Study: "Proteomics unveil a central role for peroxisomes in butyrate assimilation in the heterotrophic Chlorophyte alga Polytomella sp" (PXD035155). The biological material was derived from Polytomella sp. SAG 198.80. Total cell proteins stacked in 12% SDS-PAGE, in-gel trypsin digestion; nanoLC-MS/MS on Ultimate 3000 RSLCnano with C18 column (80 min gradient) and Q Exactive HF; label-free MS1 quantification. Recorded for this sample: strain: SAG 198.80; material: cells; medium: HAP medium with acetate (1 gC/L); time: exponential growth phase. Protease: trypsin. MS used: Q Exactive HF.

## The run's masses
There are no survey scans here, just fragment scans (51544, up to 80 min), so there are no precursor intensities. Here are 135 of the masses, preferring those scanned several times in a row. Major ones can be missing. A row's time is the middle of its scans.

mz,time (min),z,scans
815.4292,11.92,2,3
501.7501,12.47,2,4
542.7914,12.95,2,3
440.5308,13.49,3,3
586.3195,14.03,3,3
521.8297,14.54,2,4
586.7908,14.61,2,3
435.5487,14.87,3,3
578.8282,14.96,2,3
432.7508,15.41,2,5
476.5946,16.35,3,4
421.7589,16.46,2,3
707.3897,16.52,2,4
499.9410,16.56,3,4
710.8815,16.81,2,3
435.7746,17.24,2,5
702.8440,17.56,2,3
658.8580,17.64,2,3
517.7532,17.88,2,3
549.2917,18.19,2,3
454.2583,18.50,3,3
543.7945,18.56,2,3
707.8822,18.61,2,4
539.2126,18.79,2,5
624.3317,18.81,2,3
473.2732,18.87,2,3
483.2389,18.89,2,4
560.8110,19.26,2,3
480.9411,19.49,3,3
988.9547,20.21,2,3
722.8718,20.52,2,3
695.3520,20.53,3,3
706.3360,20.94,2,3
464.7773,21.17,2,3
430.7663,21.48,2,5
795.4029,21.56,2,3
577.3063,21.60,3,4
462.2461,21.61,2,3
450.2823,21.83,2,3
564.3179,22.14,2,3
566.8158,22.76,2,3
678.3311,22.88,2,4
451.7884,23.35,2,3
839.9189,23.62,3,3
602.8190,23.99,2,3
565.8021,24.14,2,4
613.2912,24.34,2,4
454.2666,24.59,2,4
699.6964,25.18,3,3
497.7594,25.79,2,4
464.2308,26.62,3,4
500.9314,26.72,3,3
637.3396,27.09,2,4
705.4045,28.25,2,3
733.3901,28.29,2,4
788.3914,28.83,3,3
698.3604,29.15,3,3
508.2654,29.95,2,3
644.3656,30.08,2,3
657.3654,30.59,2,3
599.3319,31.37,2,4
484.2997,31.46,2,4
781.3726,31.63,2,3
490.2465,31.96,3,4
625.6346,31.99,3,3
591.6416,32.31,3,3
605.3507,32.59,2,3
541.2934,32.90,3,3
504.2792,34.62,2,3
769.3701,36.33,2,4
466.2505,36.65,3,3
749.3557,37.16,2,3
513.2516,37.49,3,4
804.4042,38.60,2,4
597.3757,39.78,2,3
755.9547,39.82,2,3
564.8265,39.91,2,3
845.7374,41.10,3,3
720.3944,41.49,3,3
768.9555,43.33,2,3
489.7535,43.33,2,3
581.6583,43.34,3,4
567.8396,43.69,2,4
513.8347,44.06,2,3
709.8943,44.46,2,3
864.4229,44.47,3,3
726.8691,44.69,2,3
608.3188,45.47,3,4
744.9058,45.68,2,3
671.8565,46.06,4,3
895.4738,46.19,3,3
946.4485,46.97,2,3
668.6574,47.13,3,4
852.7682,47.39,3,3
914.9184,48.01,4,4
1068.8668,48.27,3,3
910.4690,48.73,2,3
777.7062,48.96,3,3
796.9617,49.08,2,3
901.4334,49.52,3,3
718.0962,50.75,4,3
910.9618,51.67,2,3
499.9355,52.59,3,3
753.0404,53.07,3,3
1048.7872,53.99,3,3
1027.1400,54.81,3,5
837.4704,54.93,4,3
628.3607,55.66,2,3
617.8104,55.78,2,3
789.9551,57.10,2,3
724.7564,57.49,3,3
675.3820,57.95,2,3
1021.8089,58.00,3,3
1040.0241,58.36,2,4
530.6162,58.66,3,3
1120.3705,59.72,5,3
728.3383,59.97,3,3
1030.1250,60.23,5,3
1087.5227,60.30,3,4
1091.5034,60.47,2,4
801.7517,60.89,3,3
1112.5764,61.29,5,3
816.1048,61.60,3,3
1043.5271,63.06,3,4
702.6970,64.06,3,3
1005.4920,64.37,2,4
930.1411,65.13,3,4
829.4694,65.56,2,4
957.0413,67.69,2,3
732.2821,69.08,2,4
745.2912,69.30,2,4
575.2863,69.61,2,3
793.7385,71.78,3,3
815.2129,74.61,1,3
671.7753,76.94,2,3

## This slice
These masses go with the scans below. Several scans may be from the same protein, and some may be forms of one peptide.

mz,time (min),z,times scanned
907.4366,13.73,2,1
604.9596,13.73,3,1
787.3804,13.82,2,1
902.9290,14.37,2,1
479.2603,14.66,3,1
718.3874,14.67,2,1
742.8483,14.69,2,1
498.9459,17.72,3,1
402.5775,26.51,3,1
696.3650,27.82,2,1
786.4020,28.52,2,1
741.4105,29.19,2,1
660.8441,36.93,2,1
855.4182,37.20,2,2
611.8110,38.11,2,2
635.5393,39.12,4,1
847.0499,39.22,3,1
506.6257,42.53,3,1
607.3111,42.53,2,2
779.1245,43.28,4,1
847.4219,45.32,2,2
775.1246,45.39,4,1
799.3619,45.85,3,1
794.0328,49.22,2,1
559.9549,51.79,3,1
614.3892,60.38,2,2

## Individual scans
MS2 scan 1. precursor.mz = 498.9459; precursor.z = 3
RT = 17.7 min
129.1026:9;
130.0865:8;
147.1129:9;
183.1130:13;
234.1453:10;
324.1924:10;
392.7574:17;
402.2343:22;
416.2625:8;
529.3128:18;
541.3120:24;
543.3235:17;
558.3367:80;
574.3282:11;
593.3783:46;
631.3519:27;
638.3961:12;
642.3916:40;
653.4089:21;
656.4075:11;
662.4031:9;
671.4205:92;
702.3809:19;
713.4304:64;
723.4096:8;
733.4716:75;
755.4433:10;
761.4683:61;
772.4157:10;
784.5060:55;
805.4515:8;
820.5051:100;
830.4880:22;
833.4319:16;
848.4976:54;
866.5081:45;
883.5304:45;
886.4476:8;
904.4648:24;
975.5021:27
Marked peaks:
416.26	y4
574.33	y6 +GT
631.35	y7 +G
702.38	y8 +A
833.43	y9 +M
904.46	y10 +A
975.50	y11 +A
662.40	b7
886.45	y10-18
Proposed sequence: VIAVHAAMAGGTGLAR (90%)

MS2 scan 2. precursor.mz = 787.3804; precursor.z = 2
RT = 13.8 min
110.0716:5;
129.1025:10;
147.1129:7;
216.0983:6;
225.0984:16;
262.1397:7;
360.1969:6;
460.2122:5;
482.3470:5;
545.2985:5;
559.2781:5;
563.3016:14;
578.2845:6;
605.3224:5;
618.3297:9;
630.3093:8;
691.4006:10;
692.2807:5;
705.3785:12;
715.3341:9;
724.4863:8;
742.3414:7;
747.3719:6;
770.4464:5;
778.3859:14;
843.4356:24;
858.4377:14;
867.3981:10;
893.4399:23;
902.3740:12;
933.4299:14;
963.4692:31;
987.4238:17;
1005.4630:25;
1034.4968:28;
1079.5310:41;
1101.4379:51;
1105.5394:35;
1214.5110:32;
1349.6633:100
Marked peaks:
147.11	y1 +K
705.38	y7
963.47	y9 +EE
1034.50	y10 +A
1105.54	y11 +A
1349.66	y13 +PF
225.10	b2 +HS
129.10	y1-18
110.07	imm(H)
Proposed sequence: HSPFAAEESEGSVVK (90%)

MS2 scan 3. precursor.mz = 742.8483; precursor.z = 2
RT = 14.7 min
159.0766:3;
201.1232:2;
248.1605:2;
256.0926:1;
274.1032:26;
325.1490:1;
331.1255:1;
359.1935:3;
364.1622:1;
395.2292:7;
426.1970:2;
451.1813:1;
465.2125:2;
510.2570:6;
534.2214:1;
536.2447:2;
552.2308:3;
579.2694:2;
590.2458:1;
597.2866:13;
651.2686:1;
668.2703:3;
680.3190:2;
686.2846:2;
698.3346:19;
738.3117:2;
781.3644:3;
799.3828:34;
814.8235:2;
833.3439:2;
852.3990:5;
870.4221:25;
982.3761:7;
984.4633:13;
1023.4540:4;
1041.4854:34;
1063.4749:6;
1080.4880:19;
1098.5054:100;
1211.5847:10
Marked peaks:
248.16	y2 +TK
395.23	y3 +F
510.26	y4 +D
597.29	y5 +S
698.33	y6 +T
799.38	y7 +T
870.42	y8 +A
984.46	y9 +N
1041.49	y10 +G
1098.51	y11 +G
1211.58	y12 +L
159.08	b2 +TG
274.10	b3 +D
680.32	y6-18
1080.49	y11-18
256.09	b3-18
426.20	b5-18
451.18	TSDF internal
Proposed sequence: TGDLGGNATTSDFTK (99%)

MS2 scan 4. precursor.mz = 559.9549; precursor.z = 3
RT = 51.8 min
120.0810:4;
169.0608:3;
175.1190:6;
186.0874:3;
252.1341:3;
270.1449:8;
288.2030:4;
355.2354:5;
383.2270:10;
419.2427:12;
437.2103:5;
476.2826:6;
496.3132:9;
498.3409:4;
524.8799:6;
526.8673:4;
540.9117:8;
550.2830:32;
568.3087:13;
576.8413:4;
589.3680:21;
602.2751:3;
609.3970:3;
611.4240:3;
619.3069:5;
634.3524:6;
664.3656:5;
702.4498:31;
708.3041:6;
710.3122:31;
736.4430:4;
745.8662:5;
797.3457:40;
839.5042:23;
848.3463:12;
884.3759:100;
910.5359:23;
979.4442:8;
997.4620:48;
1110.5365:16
Marked peaks:
175.12	y1 +R
288.20	y2 +L
419.24	y3 +M
550.28	y4 +M
710.31	y5 +C(+57.02)
797.35	y6 +S
884.38	y7 +S
997.46	y8 +L
1110.54	y9 +L
186.09	b2 +AN
568.31	b6
979.44	y8-18
169.06	b2-17
437.21	b5-18
664.37	b7-17
252.13	PTA-18 internal
270.14	PTA internal
383.23	PTAL internal
496.31	PTALL internal
609.40	PTALLL internal
Proposed sequence: ANPTALLLSSC(+57.02)MMLR (99%)

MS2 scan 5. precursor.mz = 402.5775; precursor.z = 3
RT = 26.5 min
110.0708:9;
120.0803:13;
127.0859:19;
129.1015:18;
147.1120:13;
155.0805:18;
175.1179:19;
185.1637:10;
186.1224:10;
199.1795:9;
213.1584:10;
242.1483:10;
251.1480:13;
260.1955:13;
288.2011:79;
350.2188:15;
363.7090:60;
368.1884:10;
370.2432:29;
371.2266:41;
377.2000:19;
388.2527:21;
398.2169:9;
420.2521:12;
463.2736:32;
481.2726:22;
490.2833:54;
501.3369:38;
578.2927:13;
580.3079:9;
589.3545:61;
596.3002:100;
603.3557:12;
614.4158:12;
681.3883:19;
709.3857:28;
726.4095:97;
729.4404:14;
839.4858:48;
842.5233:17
Marked peaks:
147.11	y1 +K
377.20	y3 +TE
490.28	y4 +L
589.35	y5 +V
726.41	y6 +H
363.71	y6^2
839.49	y7 +I
420.25	y7^2
155.08	b2 +GP
129.10	y1-18
709.39	y6-17
127.09	a2
185.16	VL-28 internal
213.16	VL internal
251.15	IH internal
350.22	IHV internal
110.07	imm(H)
Proposed sequence: GPVLIHVLTEK (99%)

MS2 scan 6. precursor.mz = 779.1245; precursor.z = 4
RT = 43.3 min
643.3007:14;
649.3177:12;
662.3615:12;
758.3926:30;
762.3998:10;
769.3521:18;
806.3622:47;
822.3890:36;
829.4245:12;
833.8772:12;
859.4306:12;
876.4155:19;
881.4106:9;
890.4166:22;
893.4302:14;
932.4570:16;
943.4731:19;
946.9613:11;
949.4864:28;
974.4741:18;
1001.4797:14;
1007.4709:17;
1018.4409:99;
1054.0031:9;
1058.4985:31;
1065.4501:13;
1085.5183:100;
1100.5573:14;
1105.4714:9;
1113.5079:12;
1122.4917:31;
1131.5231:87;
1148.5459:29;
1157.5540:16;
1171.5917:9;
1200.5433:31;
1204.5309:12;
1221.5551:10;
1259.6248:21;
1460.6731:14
Marked peaks:
662.36	y5
822.39	y6 +C(+57.02)
893.43	y7 +A
1007.47	y8 +N
1122.49	y9 +D
1221.56	y10 +V
643.30	b5
806.36	b6 +Y
1018.44	b8 +PD
1131.52	b9 +I
1259.62	b10 +K
769.35	b12^2 +YD
833.88	b13^2 +E
890.42	b14^2 +L
946.96	b15^2 +I
1054.00	b17^2 +VD
758.39	y6-64
829.42	y7-64
943.47	y8-64
1058.50	y9-64
1105.47	y9-17
1204.53	y10-17
1113.51	b9-18
881.41	b14-18^2
Proposed sequence: EVREEYPDIKYDELIVDNAC(+57.02)M(+15.99)QLVR (99%)

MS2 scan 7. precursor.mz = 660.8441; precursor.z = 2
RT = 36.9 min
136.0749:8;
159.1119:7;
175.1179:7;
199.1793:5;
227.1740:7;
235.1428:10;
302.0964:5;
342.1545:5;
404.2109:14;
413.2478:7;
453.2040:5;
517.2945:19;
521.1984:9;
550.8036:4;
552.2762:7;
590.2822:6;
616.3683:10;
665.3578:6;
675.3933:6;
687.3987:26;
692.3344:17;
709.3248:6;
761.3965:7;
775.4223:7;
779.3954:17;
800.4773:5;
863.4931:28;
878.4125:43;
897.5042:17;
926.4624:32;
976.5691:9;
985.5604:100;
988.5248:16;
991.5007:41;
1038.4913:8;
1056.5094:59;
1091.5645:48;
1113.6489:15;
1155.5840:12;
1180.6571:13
Marked peaks:
404.21	y4
517.29	y5 +I
616.37	y6 +V
687.40	y7 +A
800.48	y8 +L
521.20	b5
Proposed sequence: IQGAC(+47.98)LAVIAEGK (35%)

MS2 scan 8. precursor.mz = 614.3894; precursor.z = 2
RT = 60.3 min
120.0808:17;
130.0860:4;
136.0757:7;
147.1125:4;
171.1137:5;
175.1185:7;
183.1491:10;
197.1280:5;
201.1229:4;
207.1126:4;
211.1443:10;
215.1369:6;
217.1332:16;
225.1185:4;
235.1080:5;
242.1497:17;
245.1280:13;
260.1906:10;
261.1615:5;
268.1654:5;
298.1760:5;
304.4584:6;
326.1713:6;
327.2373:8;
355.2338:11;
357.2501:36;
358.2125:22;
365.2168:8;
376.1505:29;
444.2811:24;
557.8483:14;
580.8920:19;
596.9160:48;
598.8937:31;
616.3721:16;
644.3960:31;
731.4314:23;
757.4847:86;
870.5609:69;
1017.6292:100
Marked peaks:
147.11	y1 +K
357.25	y3 +PL
444.28	y4 +S
644.40	y6 +SL
757.48	y7 +L
870.56	y8 +L
1017.63	y9 +F
557.85	y10^2 +P
211.14	b2 +LP
358.21	b3 +F
130.09	y1-17
183.15	a2
201.12	LS internal
217.13	PF-28 internal
245.13	PF internal
261.16	FL internal
298.18	LSP internal
120.08	imm(F)
Proposed sequence: LPFLLSLSPLK (99%)

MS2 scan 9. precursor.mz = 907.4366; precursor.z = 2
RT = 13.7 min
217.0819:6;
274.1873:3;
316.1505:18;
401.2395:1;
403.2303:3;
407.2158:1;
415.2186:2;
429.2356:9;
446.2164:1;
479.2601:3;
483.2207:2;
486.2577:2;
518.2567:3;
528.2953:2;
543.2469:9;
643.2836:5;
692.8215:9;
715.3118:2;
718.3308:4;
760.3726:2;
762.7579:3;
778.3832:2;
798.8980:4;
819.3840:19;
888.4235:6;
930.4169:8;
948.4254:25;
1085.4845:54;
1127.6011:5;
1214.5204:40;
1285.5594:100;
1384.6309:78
Marked peaks:
274.19	y2 +VR
403.23	y3 +E
518.26	y4 +D
718.33	y6 +AE
819.38	y7 +T
948.43	y8 +E
1085.48	y9 +H
543.25	y9^2
1214.52	y10 +E
1285.56	y11 +A
643.28	y11^2
1384.63	y12 +V
692.82	y12^2
798.90	y14^2 +VI
217.08	b2 +SE
316.15	b3 +V
429.24	b4 +I
930.42	y8-18
401.24	a4
Proposed sequence: SEVIVAEHETAEDEVR isolated at M+1 (99%)

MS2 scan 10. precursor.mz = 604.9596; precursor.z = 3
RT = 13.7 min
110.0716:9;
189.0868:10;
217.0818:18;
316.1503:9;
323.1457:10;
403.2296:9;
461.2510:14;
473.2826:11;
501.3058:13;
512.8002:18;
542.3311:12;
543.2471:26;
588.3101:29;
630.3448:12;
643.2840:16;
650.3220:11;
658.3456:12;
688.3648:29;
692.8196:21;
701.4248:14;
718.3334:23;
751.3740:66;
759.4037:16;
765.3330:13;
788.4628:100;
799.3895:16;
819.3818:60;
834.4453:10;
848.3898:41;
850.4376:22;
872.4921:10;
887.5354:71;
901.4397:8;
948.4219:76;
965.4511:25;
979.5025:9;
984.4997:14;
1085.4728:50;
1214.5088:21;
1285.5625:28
Marked peaks:
403.23	y3 +EVR
718.33	y6 +AED
819.38	y7 +T
948.42	y8 +E
1085.47	y9 +H
543.25	y9^2
1214.51	y10 +E
1285.56	y11 +A
643.28	y11^2
692.82	y12^2 +V
217.08	b2 +SE
316.15	b3 +V
189.09	a2
110.07	imm(H)
Proposed sequence: SEVIVAEHETAEDEVR (99%)
Probably co-isolated: SGTDVYDQGIR [z=2] - y4 473.28, y5 588.31, y6 751.37, y7 850.44

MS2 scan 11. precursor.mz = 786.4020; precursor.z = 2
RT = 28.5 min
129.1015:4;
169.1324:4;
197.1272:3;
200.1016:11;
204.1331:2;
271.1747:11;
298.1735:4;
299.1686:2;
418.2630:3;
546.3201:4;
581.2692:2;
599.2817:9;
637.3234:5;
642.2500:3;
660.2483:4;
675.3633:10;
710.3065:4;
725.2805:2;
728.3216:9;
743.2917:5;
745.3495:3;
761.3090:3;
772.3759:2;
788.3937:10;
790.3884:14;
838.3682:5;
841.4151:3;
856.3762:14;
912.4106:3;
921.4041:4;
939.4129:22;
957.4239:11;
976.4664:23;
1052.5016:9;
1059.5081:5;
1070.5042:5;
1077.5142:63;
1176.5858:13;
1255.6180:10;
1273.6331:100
Marked peaks:
204.13	y2 +GK
418.26	y4 +TI
546.32	y5 +Q
675.36	y6 +E
790.39	y7 +D
976.47	y8 +W
1077.51	y9 +T
1176.59	y10 +V
1273.63	y11 +P
637.32	y11^2
200.10	b3 +AAG
299.17	b4 +V
129.10	y1-18
772.38	y7-18
1059.51	y9-18
1255.62	y11-18
271.17	a4
169.13	VP-28 internal
197.13	VP internal
298.17	PVT internal
599.28	PVTWD internal
728.32	PVTWDE internal
Proposed sequence: AAGVPVTWDEQTIGK (99%)

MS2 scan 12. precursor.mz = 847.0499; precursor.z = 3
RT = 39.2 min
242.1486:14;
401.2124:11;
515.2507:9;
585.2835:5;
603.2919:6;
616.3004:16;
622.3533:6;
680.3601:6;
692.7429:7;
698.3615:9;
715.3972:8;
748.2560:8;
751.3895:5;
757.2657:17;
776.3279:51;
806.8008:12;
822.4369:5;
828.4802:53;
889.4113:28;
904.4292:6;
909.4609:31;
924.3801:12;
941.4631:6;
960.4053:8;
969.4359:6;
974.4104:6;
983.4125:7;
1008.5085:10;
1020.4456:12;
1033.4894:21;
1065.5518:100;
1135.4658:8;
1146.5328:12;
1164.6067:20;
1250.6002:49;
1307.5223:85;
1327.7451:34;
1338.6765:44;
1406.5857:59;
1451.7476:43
Marked peaks:
828.48	y8
1033.49	y19^2
692.74	b12^2
757.27	b13^2 +E
806.80	b14^2 +V
748.26	b13-18^2
924.38	b17-18^2
974.41	b18-17^2
Proposed sequence: ENTEGEYSGLEHEVVPGVVESLK with a calcium ion in place of two protons (+37.947 Da); the site is not settled (40%)

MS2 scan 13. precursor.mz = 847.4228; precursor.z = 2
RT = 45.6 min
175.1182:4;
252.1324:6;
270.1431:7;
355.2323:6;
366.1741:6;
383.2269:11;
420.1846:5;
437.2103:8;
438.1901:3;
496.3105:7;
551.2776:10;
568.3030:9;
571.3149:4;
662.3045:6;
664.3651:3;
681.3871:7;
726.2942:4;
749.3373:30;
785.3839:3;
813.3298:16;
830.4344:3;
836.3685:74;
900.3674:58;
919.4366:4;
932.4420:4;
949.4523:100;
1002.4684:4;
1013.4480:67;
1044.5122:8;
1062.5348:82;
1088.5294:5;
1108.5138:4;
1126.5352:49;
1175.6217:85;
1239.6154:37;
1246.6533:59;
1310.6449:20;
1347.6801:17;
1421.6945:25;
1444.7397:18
Against scan 4, this peptide measures about 15.99 Da heavier. Recurring here: that scan's b6 and y1. Shifted by that mass: that scan's y5 to 726.29, y6 to 813.33, y7 to 900.37, y8 to 1013.45, y9 to 1126.54.
Marked peaks:
175.12	y1 +R
726.29	y5
813.33	y6 +S
900.37	y7 +S
1013.45	y8 +L
1126.54	y9 +L
1239.62	y10 +L
1310.64	y11 +A
568.30	b6
681.39	b7 +L
662.30	y5-64
749.34	y6-64
836.37	y7-64
949.45	y8-64
1062.53	y9-64
1108.51	y9-18
1175.62	y10-64
1246.65	y11-64
366.17	b4-18
437.21	b5-18
438.19	b5-17
551.28	b6-17
664.37	b7-17
252.13	PTA-18 internal
270.14	PTA internal
383.23	PTAL internal
496.31	PTALL internal
Proposed sequence: ANPTALLLSSC(+57.02)MM(+15.99)LR (55%); ANPTALLLSSC(+57.02)M(+15.99)MLR (40%)
The peaks do not settle the modification site.

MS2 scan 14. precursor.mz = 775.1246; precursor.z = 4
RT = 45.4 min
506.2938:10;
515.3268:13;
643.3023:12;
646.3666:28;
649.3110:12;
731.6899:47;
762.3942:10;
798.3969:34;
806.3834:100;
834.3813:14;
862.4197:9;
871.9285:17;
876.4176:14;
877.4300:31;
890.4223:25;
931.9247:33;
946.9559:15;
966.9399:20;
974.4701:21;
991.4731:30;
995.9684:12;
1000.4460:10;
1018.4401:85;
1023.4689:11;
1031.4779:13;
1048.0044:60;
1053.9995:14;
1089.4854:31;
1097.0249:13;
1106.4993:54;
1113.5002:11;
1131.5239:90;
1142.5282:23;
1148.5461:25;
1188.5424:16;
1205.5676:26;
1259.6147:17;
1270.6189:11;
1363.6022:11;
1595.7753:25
Against scan 6, the neutral mass is about 16.00 Da lighter. Shared peaks include scan 6's b5, b8, b9, b10, b14^2, b15^2 and b17^2. Moved by the same mass: scan 6's y5 to 646.37, y7 to 877.43, y8 to 991.47, y9 to 1106.50, y10 to 1205.57.
Marked peaks:
515.33	y4
646.37	y5 +M
877.43	y7 +AC(+57.02)
991.47	y8 +N
1106.50	y9 +D
1205.57	y10 +V
643.30	b5
1018.44	b8 +YPD
1131.52	b9 +I
1259.61	b10 +K
890.42	b14^2
946.96	b15^2 +I
1054.00	b17^2 +VD
1089.49	y9-17
1188.54	y10-17
1113.50	b9-18
Proposed sequence: EVREEYPDIKYDELIVDNAC(+57.02)MQLVR (99%)

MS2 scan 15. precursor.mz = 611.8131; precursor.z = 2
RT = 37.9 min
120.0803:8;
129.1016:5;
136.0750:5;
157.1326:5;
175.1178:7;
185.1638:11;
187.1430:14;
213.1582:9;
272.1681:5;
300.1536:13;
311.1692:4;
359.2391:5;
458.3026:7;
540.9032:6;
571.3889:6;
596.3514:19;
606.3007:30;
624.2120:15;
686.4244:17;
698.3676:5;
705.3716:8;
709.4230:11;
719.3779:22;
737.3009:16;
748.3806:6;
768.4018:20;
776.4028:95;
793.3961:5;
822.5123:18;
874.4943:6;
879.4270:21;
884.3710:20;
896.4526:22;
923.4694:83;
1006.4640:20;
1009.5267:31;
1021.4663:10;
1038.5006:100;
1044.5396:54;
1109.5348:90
Marked peaks:
175.12	y1 +R
776.40	y7
923.47	y8 +F
1109.53	y10 +EG
300.15	b3 +IEG
719.38	b7
120.08	imm(F)
Proposed sequence: IEGFKSGSNQR (25%)

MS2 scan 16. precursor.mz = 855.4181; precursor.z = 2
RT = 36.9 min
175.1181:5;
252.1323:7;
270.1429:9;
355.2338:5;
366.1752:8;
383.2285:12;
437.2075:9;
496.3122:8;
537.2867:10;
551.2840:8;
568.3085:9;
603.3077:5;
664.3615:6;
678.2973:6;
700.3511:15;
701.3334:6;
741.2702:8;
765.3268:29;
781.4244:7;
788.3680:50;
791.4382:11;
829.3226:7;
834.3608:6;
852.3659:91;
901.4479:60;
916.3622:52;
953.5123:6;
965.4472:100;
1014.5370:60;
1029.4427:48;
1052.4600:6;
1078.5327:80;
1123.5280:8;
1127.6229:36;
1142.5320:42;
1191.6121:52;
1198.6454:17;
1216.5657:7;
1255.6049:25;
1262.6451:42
Compared with scan 4, this peptide measures about 31.98 Da heavier. Shared peaks include scan 4's b6 and y1. Moved by the same mass: that scan's y6 to 829.32, y7 to 916.36, y8 to 1029.44, y9 to 1142.53.
Marked peaks:
175.12	y1 +R
829.32	y6
916.36	y7 +S
1029.44	y8 +L
1142.53	y9 +L
1255.60	y10 +L
568.31	b6
678.30	y5-64
852.37	y7-64
965.45	y8-64
1078.53	y9-64
1191.61	y10-64
1262.65	y11-64
366.18	b4-18
437.21	b5-18
551.28	b6-17
664.36	b7-17
252.13	PTA-18 internal
270.14	PTA internal
383.23	PTAL internal
496.31	PTALL internal
Proposed sequence: ANPTALLLSSC(+57.02)M(+15.99)M(+15.99)LR (90%)

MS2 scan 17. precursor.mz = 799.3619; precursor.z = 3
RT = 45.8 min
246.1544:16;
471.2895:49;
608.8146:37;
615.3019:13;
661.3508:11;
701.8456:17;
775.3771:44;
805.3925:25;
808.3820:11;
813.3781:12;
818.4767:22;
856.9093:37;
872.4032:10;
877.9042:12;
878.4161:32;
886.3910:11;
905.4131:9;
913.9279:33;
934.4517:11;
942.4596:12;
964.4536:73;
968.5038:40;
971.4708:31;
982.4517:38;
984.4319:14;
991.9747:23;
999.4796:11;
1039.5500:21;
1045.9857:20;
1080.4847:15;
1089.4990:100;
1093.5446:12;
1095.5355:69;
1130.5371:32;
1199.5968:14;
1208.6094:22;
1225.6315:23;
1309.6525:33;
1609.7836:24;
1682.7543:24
Marked peaks:
246.15	y2 +AR
608.81	y11^2
701.85	y13^2 +AD
775.38	y14^2 +F
856.91	y15^2 +Y
913.93	y16^2 +N
964.45	y17^2 +T
1045.99	y18^2 +Y
1089.50	y19^2 +S
886.39	y8-17
999.48	y9-17
1199.60	y11-17
905.41	y16-17^2
1080.48	y19-18^2
Proposed sequence: AM(+15.99)SYTNYFADSLIAEADRDAR (90%)

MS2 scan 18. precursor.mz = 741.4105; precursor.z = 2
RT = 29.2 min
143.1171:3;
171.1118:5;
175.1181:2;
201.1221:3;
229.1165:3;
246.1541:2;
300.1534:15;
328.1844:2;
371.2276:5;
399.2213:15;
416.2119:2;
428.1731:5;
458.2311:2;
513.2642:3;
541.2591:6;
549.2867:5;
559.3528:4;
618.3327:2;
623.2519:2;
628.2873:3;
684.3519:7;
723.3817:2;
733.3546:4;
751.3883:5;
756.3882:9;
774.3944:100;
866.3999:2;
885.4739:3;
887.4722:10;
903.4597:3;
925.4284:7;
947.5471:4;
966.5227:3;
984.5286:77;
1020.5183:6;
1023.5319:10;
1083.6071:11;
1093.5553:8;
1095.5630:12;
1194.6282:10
Marked peaks:
549.29	y5
774.39	y7 +PQ
887.47	y8 +I
984.53	y9 +P
1083.61	y10 +V
171.11	b2 +AV
300.15	b3 +E
399.22	b4 +V
756.39	y7-18
966.52	y9-18
143.12	a2
371.23	a4
201.12	LS internal
229.12	VE internal
328.18	VEV internal
428.17	PQSD internal
541.26	PQSDL internal
628.29	PQSDLS internal
Proposed sequence: AVEVVPIPQSDLSK (99%)

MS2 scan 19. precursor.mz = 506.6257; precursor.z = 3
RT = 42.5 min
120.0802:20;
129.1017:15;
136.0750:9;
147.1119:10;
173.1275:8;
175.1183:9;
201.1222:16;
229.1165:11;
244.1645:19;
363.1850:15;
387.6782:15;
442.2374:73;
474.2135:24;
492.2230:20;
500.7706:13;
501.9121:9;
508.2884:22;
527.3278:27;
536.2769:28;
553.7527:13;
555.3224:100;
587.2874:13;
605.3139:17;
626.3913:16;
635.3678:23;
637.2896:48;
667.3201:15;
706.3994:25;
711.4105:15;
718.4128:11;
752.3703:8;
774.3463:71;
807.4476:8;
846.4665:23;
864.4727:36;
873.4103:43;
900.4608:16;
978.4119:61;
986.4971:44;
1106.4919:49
Marked peaks:
147.11	y1 +K
635.37	y5
706.40	y6 +A
807.45	y7 +T
864.47	y8 +G
442.24	b4
555.32	b5 +L
711.41	b7 +VG
129.10	y1-18
846.47	y8-18
527.33	a5
120.08	imm(F)
Proposed sequence: GRVELVGTAFDILK (99%)

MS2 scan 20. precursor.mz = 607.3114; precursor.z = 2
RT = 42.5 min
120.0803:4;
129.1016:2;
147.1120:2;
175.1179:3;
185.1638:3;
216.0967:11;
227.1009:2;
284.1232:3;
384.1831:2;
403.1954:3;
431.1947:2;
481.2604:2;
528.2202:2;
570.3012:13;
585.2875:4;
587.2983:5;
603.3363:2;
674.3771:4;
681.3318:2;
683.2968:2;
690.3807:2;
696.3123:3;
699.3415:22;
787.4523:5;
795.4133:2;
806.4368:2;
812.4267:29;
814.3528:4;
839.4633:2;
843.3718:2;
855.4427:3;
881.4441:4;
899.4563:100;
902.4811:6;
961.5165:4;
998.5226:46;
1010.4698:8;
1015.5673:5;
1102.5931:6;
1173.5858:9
Marked peaks:
175.12	y1 +R
570.30	y4 +TFF
699.34	y5 +E
812.43	y6 +I
899.46	y7 +S
998.52	y8 +V
216.10	b2 +TN
681.33	y5-18
881.44	y7-18
384.18	b4-18
120.08	imm(F)
Proposed sequence: TNVSIETFFR (99%)

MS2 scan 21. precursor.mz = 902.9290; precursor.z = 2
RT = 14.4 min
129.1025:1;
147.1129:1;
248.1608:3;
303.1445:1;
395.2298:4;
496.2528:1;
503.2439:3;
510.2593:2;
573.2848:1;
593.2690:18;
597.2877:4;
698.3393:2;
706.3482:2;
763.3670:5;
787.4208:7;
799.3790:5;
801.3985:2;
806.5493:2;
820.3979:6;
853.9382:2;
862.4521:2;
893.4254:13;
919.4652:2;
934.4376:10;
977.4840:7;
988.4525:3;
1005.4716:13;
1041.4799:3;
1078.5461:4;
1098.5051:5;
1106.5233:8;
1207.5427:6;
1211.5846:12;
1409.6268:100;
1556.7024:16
Marked peaks:
147.11	y1 +K
248.16	y2 +T
395.23	y3 +F
510.26	y4 +D
597.29	y5 +S
698.34	y6 +T
799.38	y7 +T
1041.48	y10 +GNA
1098.51	y11 +G
1211.58	y12 +L
593.27	b5
706.35	b6 +L
763.37	b7 +G
820.40	b8 +G
934.44	b9 +N
1005.47	b10 +A
503.24	b10^2
1106.52	b11 +T
1409.63	b14 +TSD
1556.70	b15 +F
129.10	y1-18
303.14	b2-17
988.45	b10-17
977.48	a10
893.43	p-18^2
Proposed sequence: YRTGDLGGNATTSDFTK isolated at M+1 (99%)

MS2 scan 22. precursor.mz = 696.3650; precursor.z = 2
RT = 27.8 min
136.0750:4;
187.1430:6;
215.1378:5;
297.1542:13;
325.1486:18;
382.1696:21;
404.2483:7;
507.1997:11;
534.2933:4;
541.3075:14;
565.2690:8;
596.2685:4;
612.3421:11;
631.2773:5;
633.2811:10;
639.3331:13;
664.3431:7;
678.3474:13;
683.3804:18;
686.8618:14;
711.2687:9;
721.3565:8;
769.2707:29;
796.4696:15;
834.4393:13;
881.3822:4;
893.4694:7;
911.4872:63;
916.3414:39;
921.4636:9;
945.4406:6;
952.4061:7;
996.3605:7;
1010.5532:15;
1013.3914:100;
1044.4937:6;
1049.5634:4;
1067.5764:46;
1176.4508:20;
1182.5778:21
Marked peaks:
404.25	y4
541.31	y5 +H
612.34	y6 +A
683.38	y7 +A
796.47	y8 +L
911.49	y9 +D
1010.55	y10 +V
1067.58	y11 +G
534.29	y11^2
325.15	b4
382.17	b5 +G
596.27	b7 +VD
893.47	y9-18
1049.56	y11-18
297.15	a4
Proposed sequence: GN(-17.03)GIGVDLAAHGISK (70%)

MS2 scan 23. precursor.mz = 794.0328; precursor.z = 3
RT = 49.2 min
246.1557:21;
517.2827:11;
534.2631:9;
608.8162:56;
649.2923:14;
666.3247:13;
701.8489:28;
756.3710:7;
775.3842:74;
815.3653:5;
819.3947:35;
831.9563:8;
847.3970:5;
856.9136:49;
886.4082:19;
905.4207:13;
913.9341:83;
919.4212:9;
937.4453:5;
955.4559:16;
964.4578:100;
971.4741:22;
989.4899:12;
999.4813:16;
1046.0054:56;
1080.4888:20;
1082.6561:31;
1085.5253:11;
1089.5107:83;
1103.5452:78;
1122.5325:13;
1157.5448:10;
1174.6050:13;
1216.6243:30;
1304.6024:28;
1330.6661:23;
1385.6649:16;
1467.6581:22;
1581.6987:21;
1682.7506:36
Compared with scan 17, the neutral mass is about 15.99 Da lighter. Shared peaks include that scan's y2, y11^2, y13^2, y14^2, y15^2, y16^2, y17^2 and y19^2.
Marked peaks:
246.16	y2 +AR
517.28	y4 +RD
1216.62	y11
608.82	y11^2
666.32	y12^2 +D
701.85	y13^2 +A
775.38	y14^2 +F
856.91	y15^2 +Y
913.93	y16^2 +N
964.46	y17^2 +T
1089.51	y19^2 +SY
815.37	y7-17
999.48	y9-17
1385.66	y13-17
905.42	y16-17^2
955.46	y17-18^2
Proposed sequence: AMSYTNYFADSLIAEADRDAR (99%)
Probably co-isolated: AEGFQLQYLNIGGGLGIDYSHK [z=3] - y4 534.26, y5 649.29, y7 819.39, b8 937.45, y11 1103.55, y13 1330.67

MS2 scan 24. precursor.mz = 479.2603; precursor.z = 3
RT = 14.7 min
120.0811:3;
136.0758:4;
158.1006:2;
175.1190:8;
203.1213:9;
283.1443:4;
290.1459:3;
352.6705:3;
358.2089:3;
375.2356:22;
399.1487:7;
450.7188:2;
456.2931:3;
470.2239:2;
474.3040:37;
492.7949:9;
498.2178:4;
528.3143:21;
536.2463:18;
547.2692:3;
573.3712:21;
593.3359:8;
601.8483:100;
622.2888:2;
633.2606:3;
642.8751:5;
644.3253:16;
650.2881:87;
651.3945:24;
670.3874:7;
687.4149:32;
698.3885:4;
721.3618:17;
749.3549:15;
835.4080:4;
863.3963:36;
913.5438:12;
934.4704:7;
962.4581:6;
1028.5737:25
Marked peaks:
175.12	y1 +R
375.24	y3 +TV
474.30	y4 +V
573.37	y5 +V
687.41	y6 +N
536.25	b4
650.29	b5 +N
749.35	b6 +V
863.40	b7 +N
962.46	b8 +V
358.21	y3-17
456.29	y4-18
670.39	y6-17
633.26	b5-17
721.36	a6
835.41	a7
934.47	a8
136.08	imm(Y)
Proposed sequence: TRYDNVNVVTVR (99%)

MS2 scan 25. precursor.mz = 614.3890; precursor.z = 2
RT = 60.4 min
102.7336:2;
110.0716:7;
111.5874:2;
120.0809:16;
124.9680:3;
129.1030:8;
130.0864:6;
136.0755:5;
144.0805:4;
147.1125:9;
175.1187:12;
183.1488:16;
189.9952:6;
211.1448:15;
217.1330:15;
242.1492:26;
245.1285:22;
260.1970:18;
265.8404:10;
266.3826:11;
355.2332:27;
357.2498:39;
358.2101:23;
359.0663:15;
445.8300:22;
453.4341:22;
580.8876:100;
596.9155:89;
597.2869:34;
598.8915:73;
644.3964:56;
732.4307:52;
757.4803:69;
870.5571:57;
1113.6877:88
Same precursor as scan 8 and at about the same time. Shared peaks include scan 8's b2, b3, y1, y3, y6, y7 and y8.
Marked peaks:
147.11	y1 +K
260.20	y2 +L
357.25	y3 +P
644.40	y6 +SLS
757.48	y7 +L
870.56	y8 +L
211.14	b2 +LP
358.21	b3 +F
129.10	y1-18
130.09	y1-17
183.15	a2
120.08	imm(F)
Proposed sequence: LPFLLSLSPLK (99%)

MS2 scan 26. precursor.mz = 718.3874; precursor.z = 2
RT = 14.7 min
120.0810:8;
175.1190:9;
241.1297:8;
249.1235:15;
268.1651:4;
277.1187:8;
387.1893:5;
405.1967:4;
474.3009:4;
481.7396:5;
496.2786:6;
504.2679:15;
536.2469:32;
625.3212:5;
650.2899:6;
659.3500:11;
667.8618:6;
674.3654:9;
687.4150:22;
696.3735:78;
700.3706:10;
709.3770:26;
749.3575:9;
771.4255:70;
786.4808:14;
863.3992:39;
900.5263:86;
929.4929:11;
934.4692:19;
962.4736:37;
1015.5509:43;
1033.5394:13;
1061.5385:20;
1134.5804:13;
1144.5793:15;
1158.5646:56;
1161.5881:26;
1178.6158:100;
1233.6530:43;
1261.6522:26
The same neutral mass as scan 24, in a different charge state and at about the same time. The peaks in common include that scan's b4, b5, b6, b7, b8, y1, y4 and y6.
Marked peaks:
175.12	y1 +R
474.30	y4 +VTV
687.42	y6 +NV
786.48	y7 +V
900.53	y8 +N
1015.55	y9 +D
1178.62	y10 +Y
667.86	y11^2 +R
536.25	b4
650.29	b5 +N
749.36	b6 +V
863.40	b7 +N
962.47	b8 +V
481.74	b8^2
1061.54	b9 +V
1261.65	b11 +TV
1161.59	y10-17
659.35	y11-17^2
241.13	b2-17
1144.58	b10-18
934.47	a8
1033.54	a9
1233.65	a11
709.38	p-18^2
Proposed sequence: TRYDNVNVVTVR (99%)
Probably co-isolated: FEGGDSAPAVVEEK [z=2] - b2 277.12, y3 405.20, y4 504.27, y7 771.43, y9 929.49, y12 1158.56

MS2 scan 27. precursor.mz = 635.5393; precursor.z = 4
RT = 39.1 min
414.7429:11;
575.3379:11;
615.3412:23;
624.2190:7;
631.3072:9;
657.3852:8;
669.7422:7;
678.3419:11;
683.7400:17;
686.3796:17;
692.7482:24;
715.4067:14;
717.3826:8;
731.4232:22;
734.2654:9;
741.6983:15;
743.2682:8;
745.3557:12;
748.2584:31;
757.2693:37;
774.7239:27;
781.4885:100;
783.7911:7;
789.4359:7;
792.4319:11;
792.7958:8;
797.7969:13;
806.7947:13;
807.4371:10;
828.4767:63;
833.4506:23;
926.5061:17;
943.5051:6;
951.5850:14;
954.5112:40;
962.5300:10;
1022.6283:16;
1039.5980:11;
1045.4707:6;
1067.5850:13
Marked peaks:
575.34	y5
731.42	y7 +GV
828.48	y8 +P
414.74	y8^2
692.75	b12^2
757.27	b13^2 +E
806.79	b14^2 +V
657.39	y6-17
683.74	b12-18^2
748.26	b13-18^2
797.80	b14-18^2
Proposed sequence: ENTEGEYSGLEHEVVPGVVESLK with a calcium ion in place of two protons (+37.947 Da); the site is not settled (40%)

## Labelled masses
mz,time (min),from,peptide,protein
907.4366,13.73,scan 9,SEVIVAEHETAEDEVR isolated at M+1,Uncharacterized protein (A0A7S0VE09)
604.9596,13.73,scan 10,SEVIVAEHETAEDEVR,Uncharacterized protein (A0A7S0VE09)
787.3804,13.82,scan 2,HSPFAAEESEGSVVK,Peptidase S26 domain-containing protein (A0A7S0UZE0)
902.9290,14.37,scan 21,YRTGDLGGNATTSDFTK isolated at M+1,Isopropylmalate dehydrogenase-like domain-containing protein (A0A7S0VFD1)
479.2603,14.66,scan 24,TRYDNVNVVTVR,Isopropylmalate dehydrogenase-like domain-containing protein (A0A7S0VFD1)
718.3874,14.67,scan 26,TRYDNVNVVTVR,Isopropylmalate dehydrogenase-like domain-containing protein (A0A7S0VFD1)
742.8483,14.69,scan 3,TGDLGGNATTSDFTK,Isopropylmalate dehydrogenase-like domain-containing protein (A0A7S0VFD1)
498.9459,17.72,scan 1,VIAVHAAMAGGTGLAR,1-deoxy-D-xylulose-5-phosphate synthase (A0A7S0YPI9)
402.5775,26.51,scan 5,GPVLIHVLTEK,1-deoxy-D-xylulose-5-phosphate synthase (A0A7S0YPI9)
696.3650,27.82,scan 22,GN(-17.03)GIGVDLAAHGISK (uncertain),"1-deoxy-D-xylulose-5-phosphate synthase (A0A7S0YPI9), if the peptide is right"
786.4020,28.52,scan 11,AAGVPVTWDEQTIGK,Isopropylmalate dehydrogenase-like domain-containing protein (A0A7S0VFD1)
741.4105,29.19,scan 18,AVEVVPIPQSDLSK,Uncharacterized protein (A0A7S0VE09)
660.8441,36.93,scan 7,IQGAC(+47.98)LAVIAEGK (only a guess),"Isopropylmalate dehydrogenase-like domain-containing protein (A0A7S0VFD1), if the peptide is right"
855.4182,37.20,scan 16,ANPTALLLSSC(+57.02)M(+15.99)M(+15.99)LR,Isopropylmalate dehydrogenase-like domain-containing protein (A0A7S0VFD1)
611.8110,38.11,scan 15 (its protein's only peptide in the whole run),IEGFKSGSNQR (only a guess),"Uncharacterized protein (A0A7S0Y9M0), if the peptide is right (rests on one peptide)"
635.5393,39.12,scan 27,ENTEGEYSGLEHEVVPGVVESLK with a calcium ion in place of two protons (+37.947 Da); the site is not settled (only a guess),"Isopropylmalate dehydrogenase-like domain-containing protein (A0A7S0VFD1), if the peptide is right"
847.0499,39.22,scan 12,"ENTEGEYSGLEHEVVPGVVESLK and a calcium ion in place of two protons (+37.947 Da), position not fixed by the fragments (only a guess)","Isopropylmalate dehydrogenase-like domain-containing protein (A0A7S0VFD1), if the peptide is right"
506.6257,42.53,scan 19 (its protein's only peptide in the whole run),GRVELVGTAFDILK,Ubiquinone biosynthesis protein (A0A7S0YJ08) (rests on one peptide)
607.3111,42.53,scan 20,TNVSIETFFR,Peptidase S26 domain-containing protein (A0A7S0UZE0)
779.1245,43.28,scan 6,EVREEYPDIKYDELIVDNAC(+57.02)M(+15.99)QLVR,Isopropylmalate dehydrogenase-like domain-containing protein (A0A7S0VFD1)
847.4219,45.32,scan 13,ANPTALLLSSC(+57.02)MM(+15.99)LR (site uncertain),Isopropylmalate dehydrogenase-like domain-containing protein (A0A7S0VFD1)
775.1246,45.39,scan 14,EVREEYPDIKYDELIVDNAC(+57.02)MQLVR,Isopropylmalate dehydrogenase-like domain-containing protein (A0A7S0VFD1)
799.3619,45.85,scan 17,AM(+15.99)SYTNYFADSLIAEADRDAR,1-deoxy-D-xylulose-5-phosphate synthase (A0A7S0YPI9)
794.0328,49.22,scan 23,AMSYTNYFADSLIAEADRDAR,1-deoxy-D-xylulose-5-phosphate synthase (A0A7S0YPI9)
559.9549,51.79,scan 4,ANPTALLLSSC(+57.02)MMLR,Isopropylmalate dehydrogenase-like domain-containing protein (A0A7S0VFD1)
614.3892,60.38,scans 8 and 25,LPFLLSLSPLK,Uncharacterized protein (A0A7S0VR19)

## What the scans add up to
- Scans 1, 5, 17 and 23: 3 peptides of 1-deoxy-D-xylulose-5-phosphate synthase (PPAR00522_LOCUS18701, A0A7S0YPI9, Polytomella parva). These scans cover residues 407-417 and 451-487 of its 777 residues. Scan 22 may belong here too.
- Scans 2 and 20: 2 peptides of Peptidase S26 domain-containing protein (PPAR00522_LOCUS9435, A0A7S0UZE0, Polytomella parva). These scans cover residues 19-28 and 205-219 of its 308 residues.
- Scans 3, 4, 6, 11, 13, 14, 16, 21, 24 and 26: 6 peptides of Isopropylmalate dehydrogenase-like domain-containing protein (PPAR00522_LOCUS17778, A0A7S0VFD1, Polytomella parva). These scans cover residues 53-67, 132-143, 214-238, 299-313 and 337-353 of its 359 residues. Scans 7, 12 and 27 may belong here too.
- Scans 9, 10 and 18: 2 peptides of Uncharacterized protein (PPAR00522_LOCUS17148, A0A7S0VE09, Polytomella parva). These scans cover residues 78-107 of its 370 residues.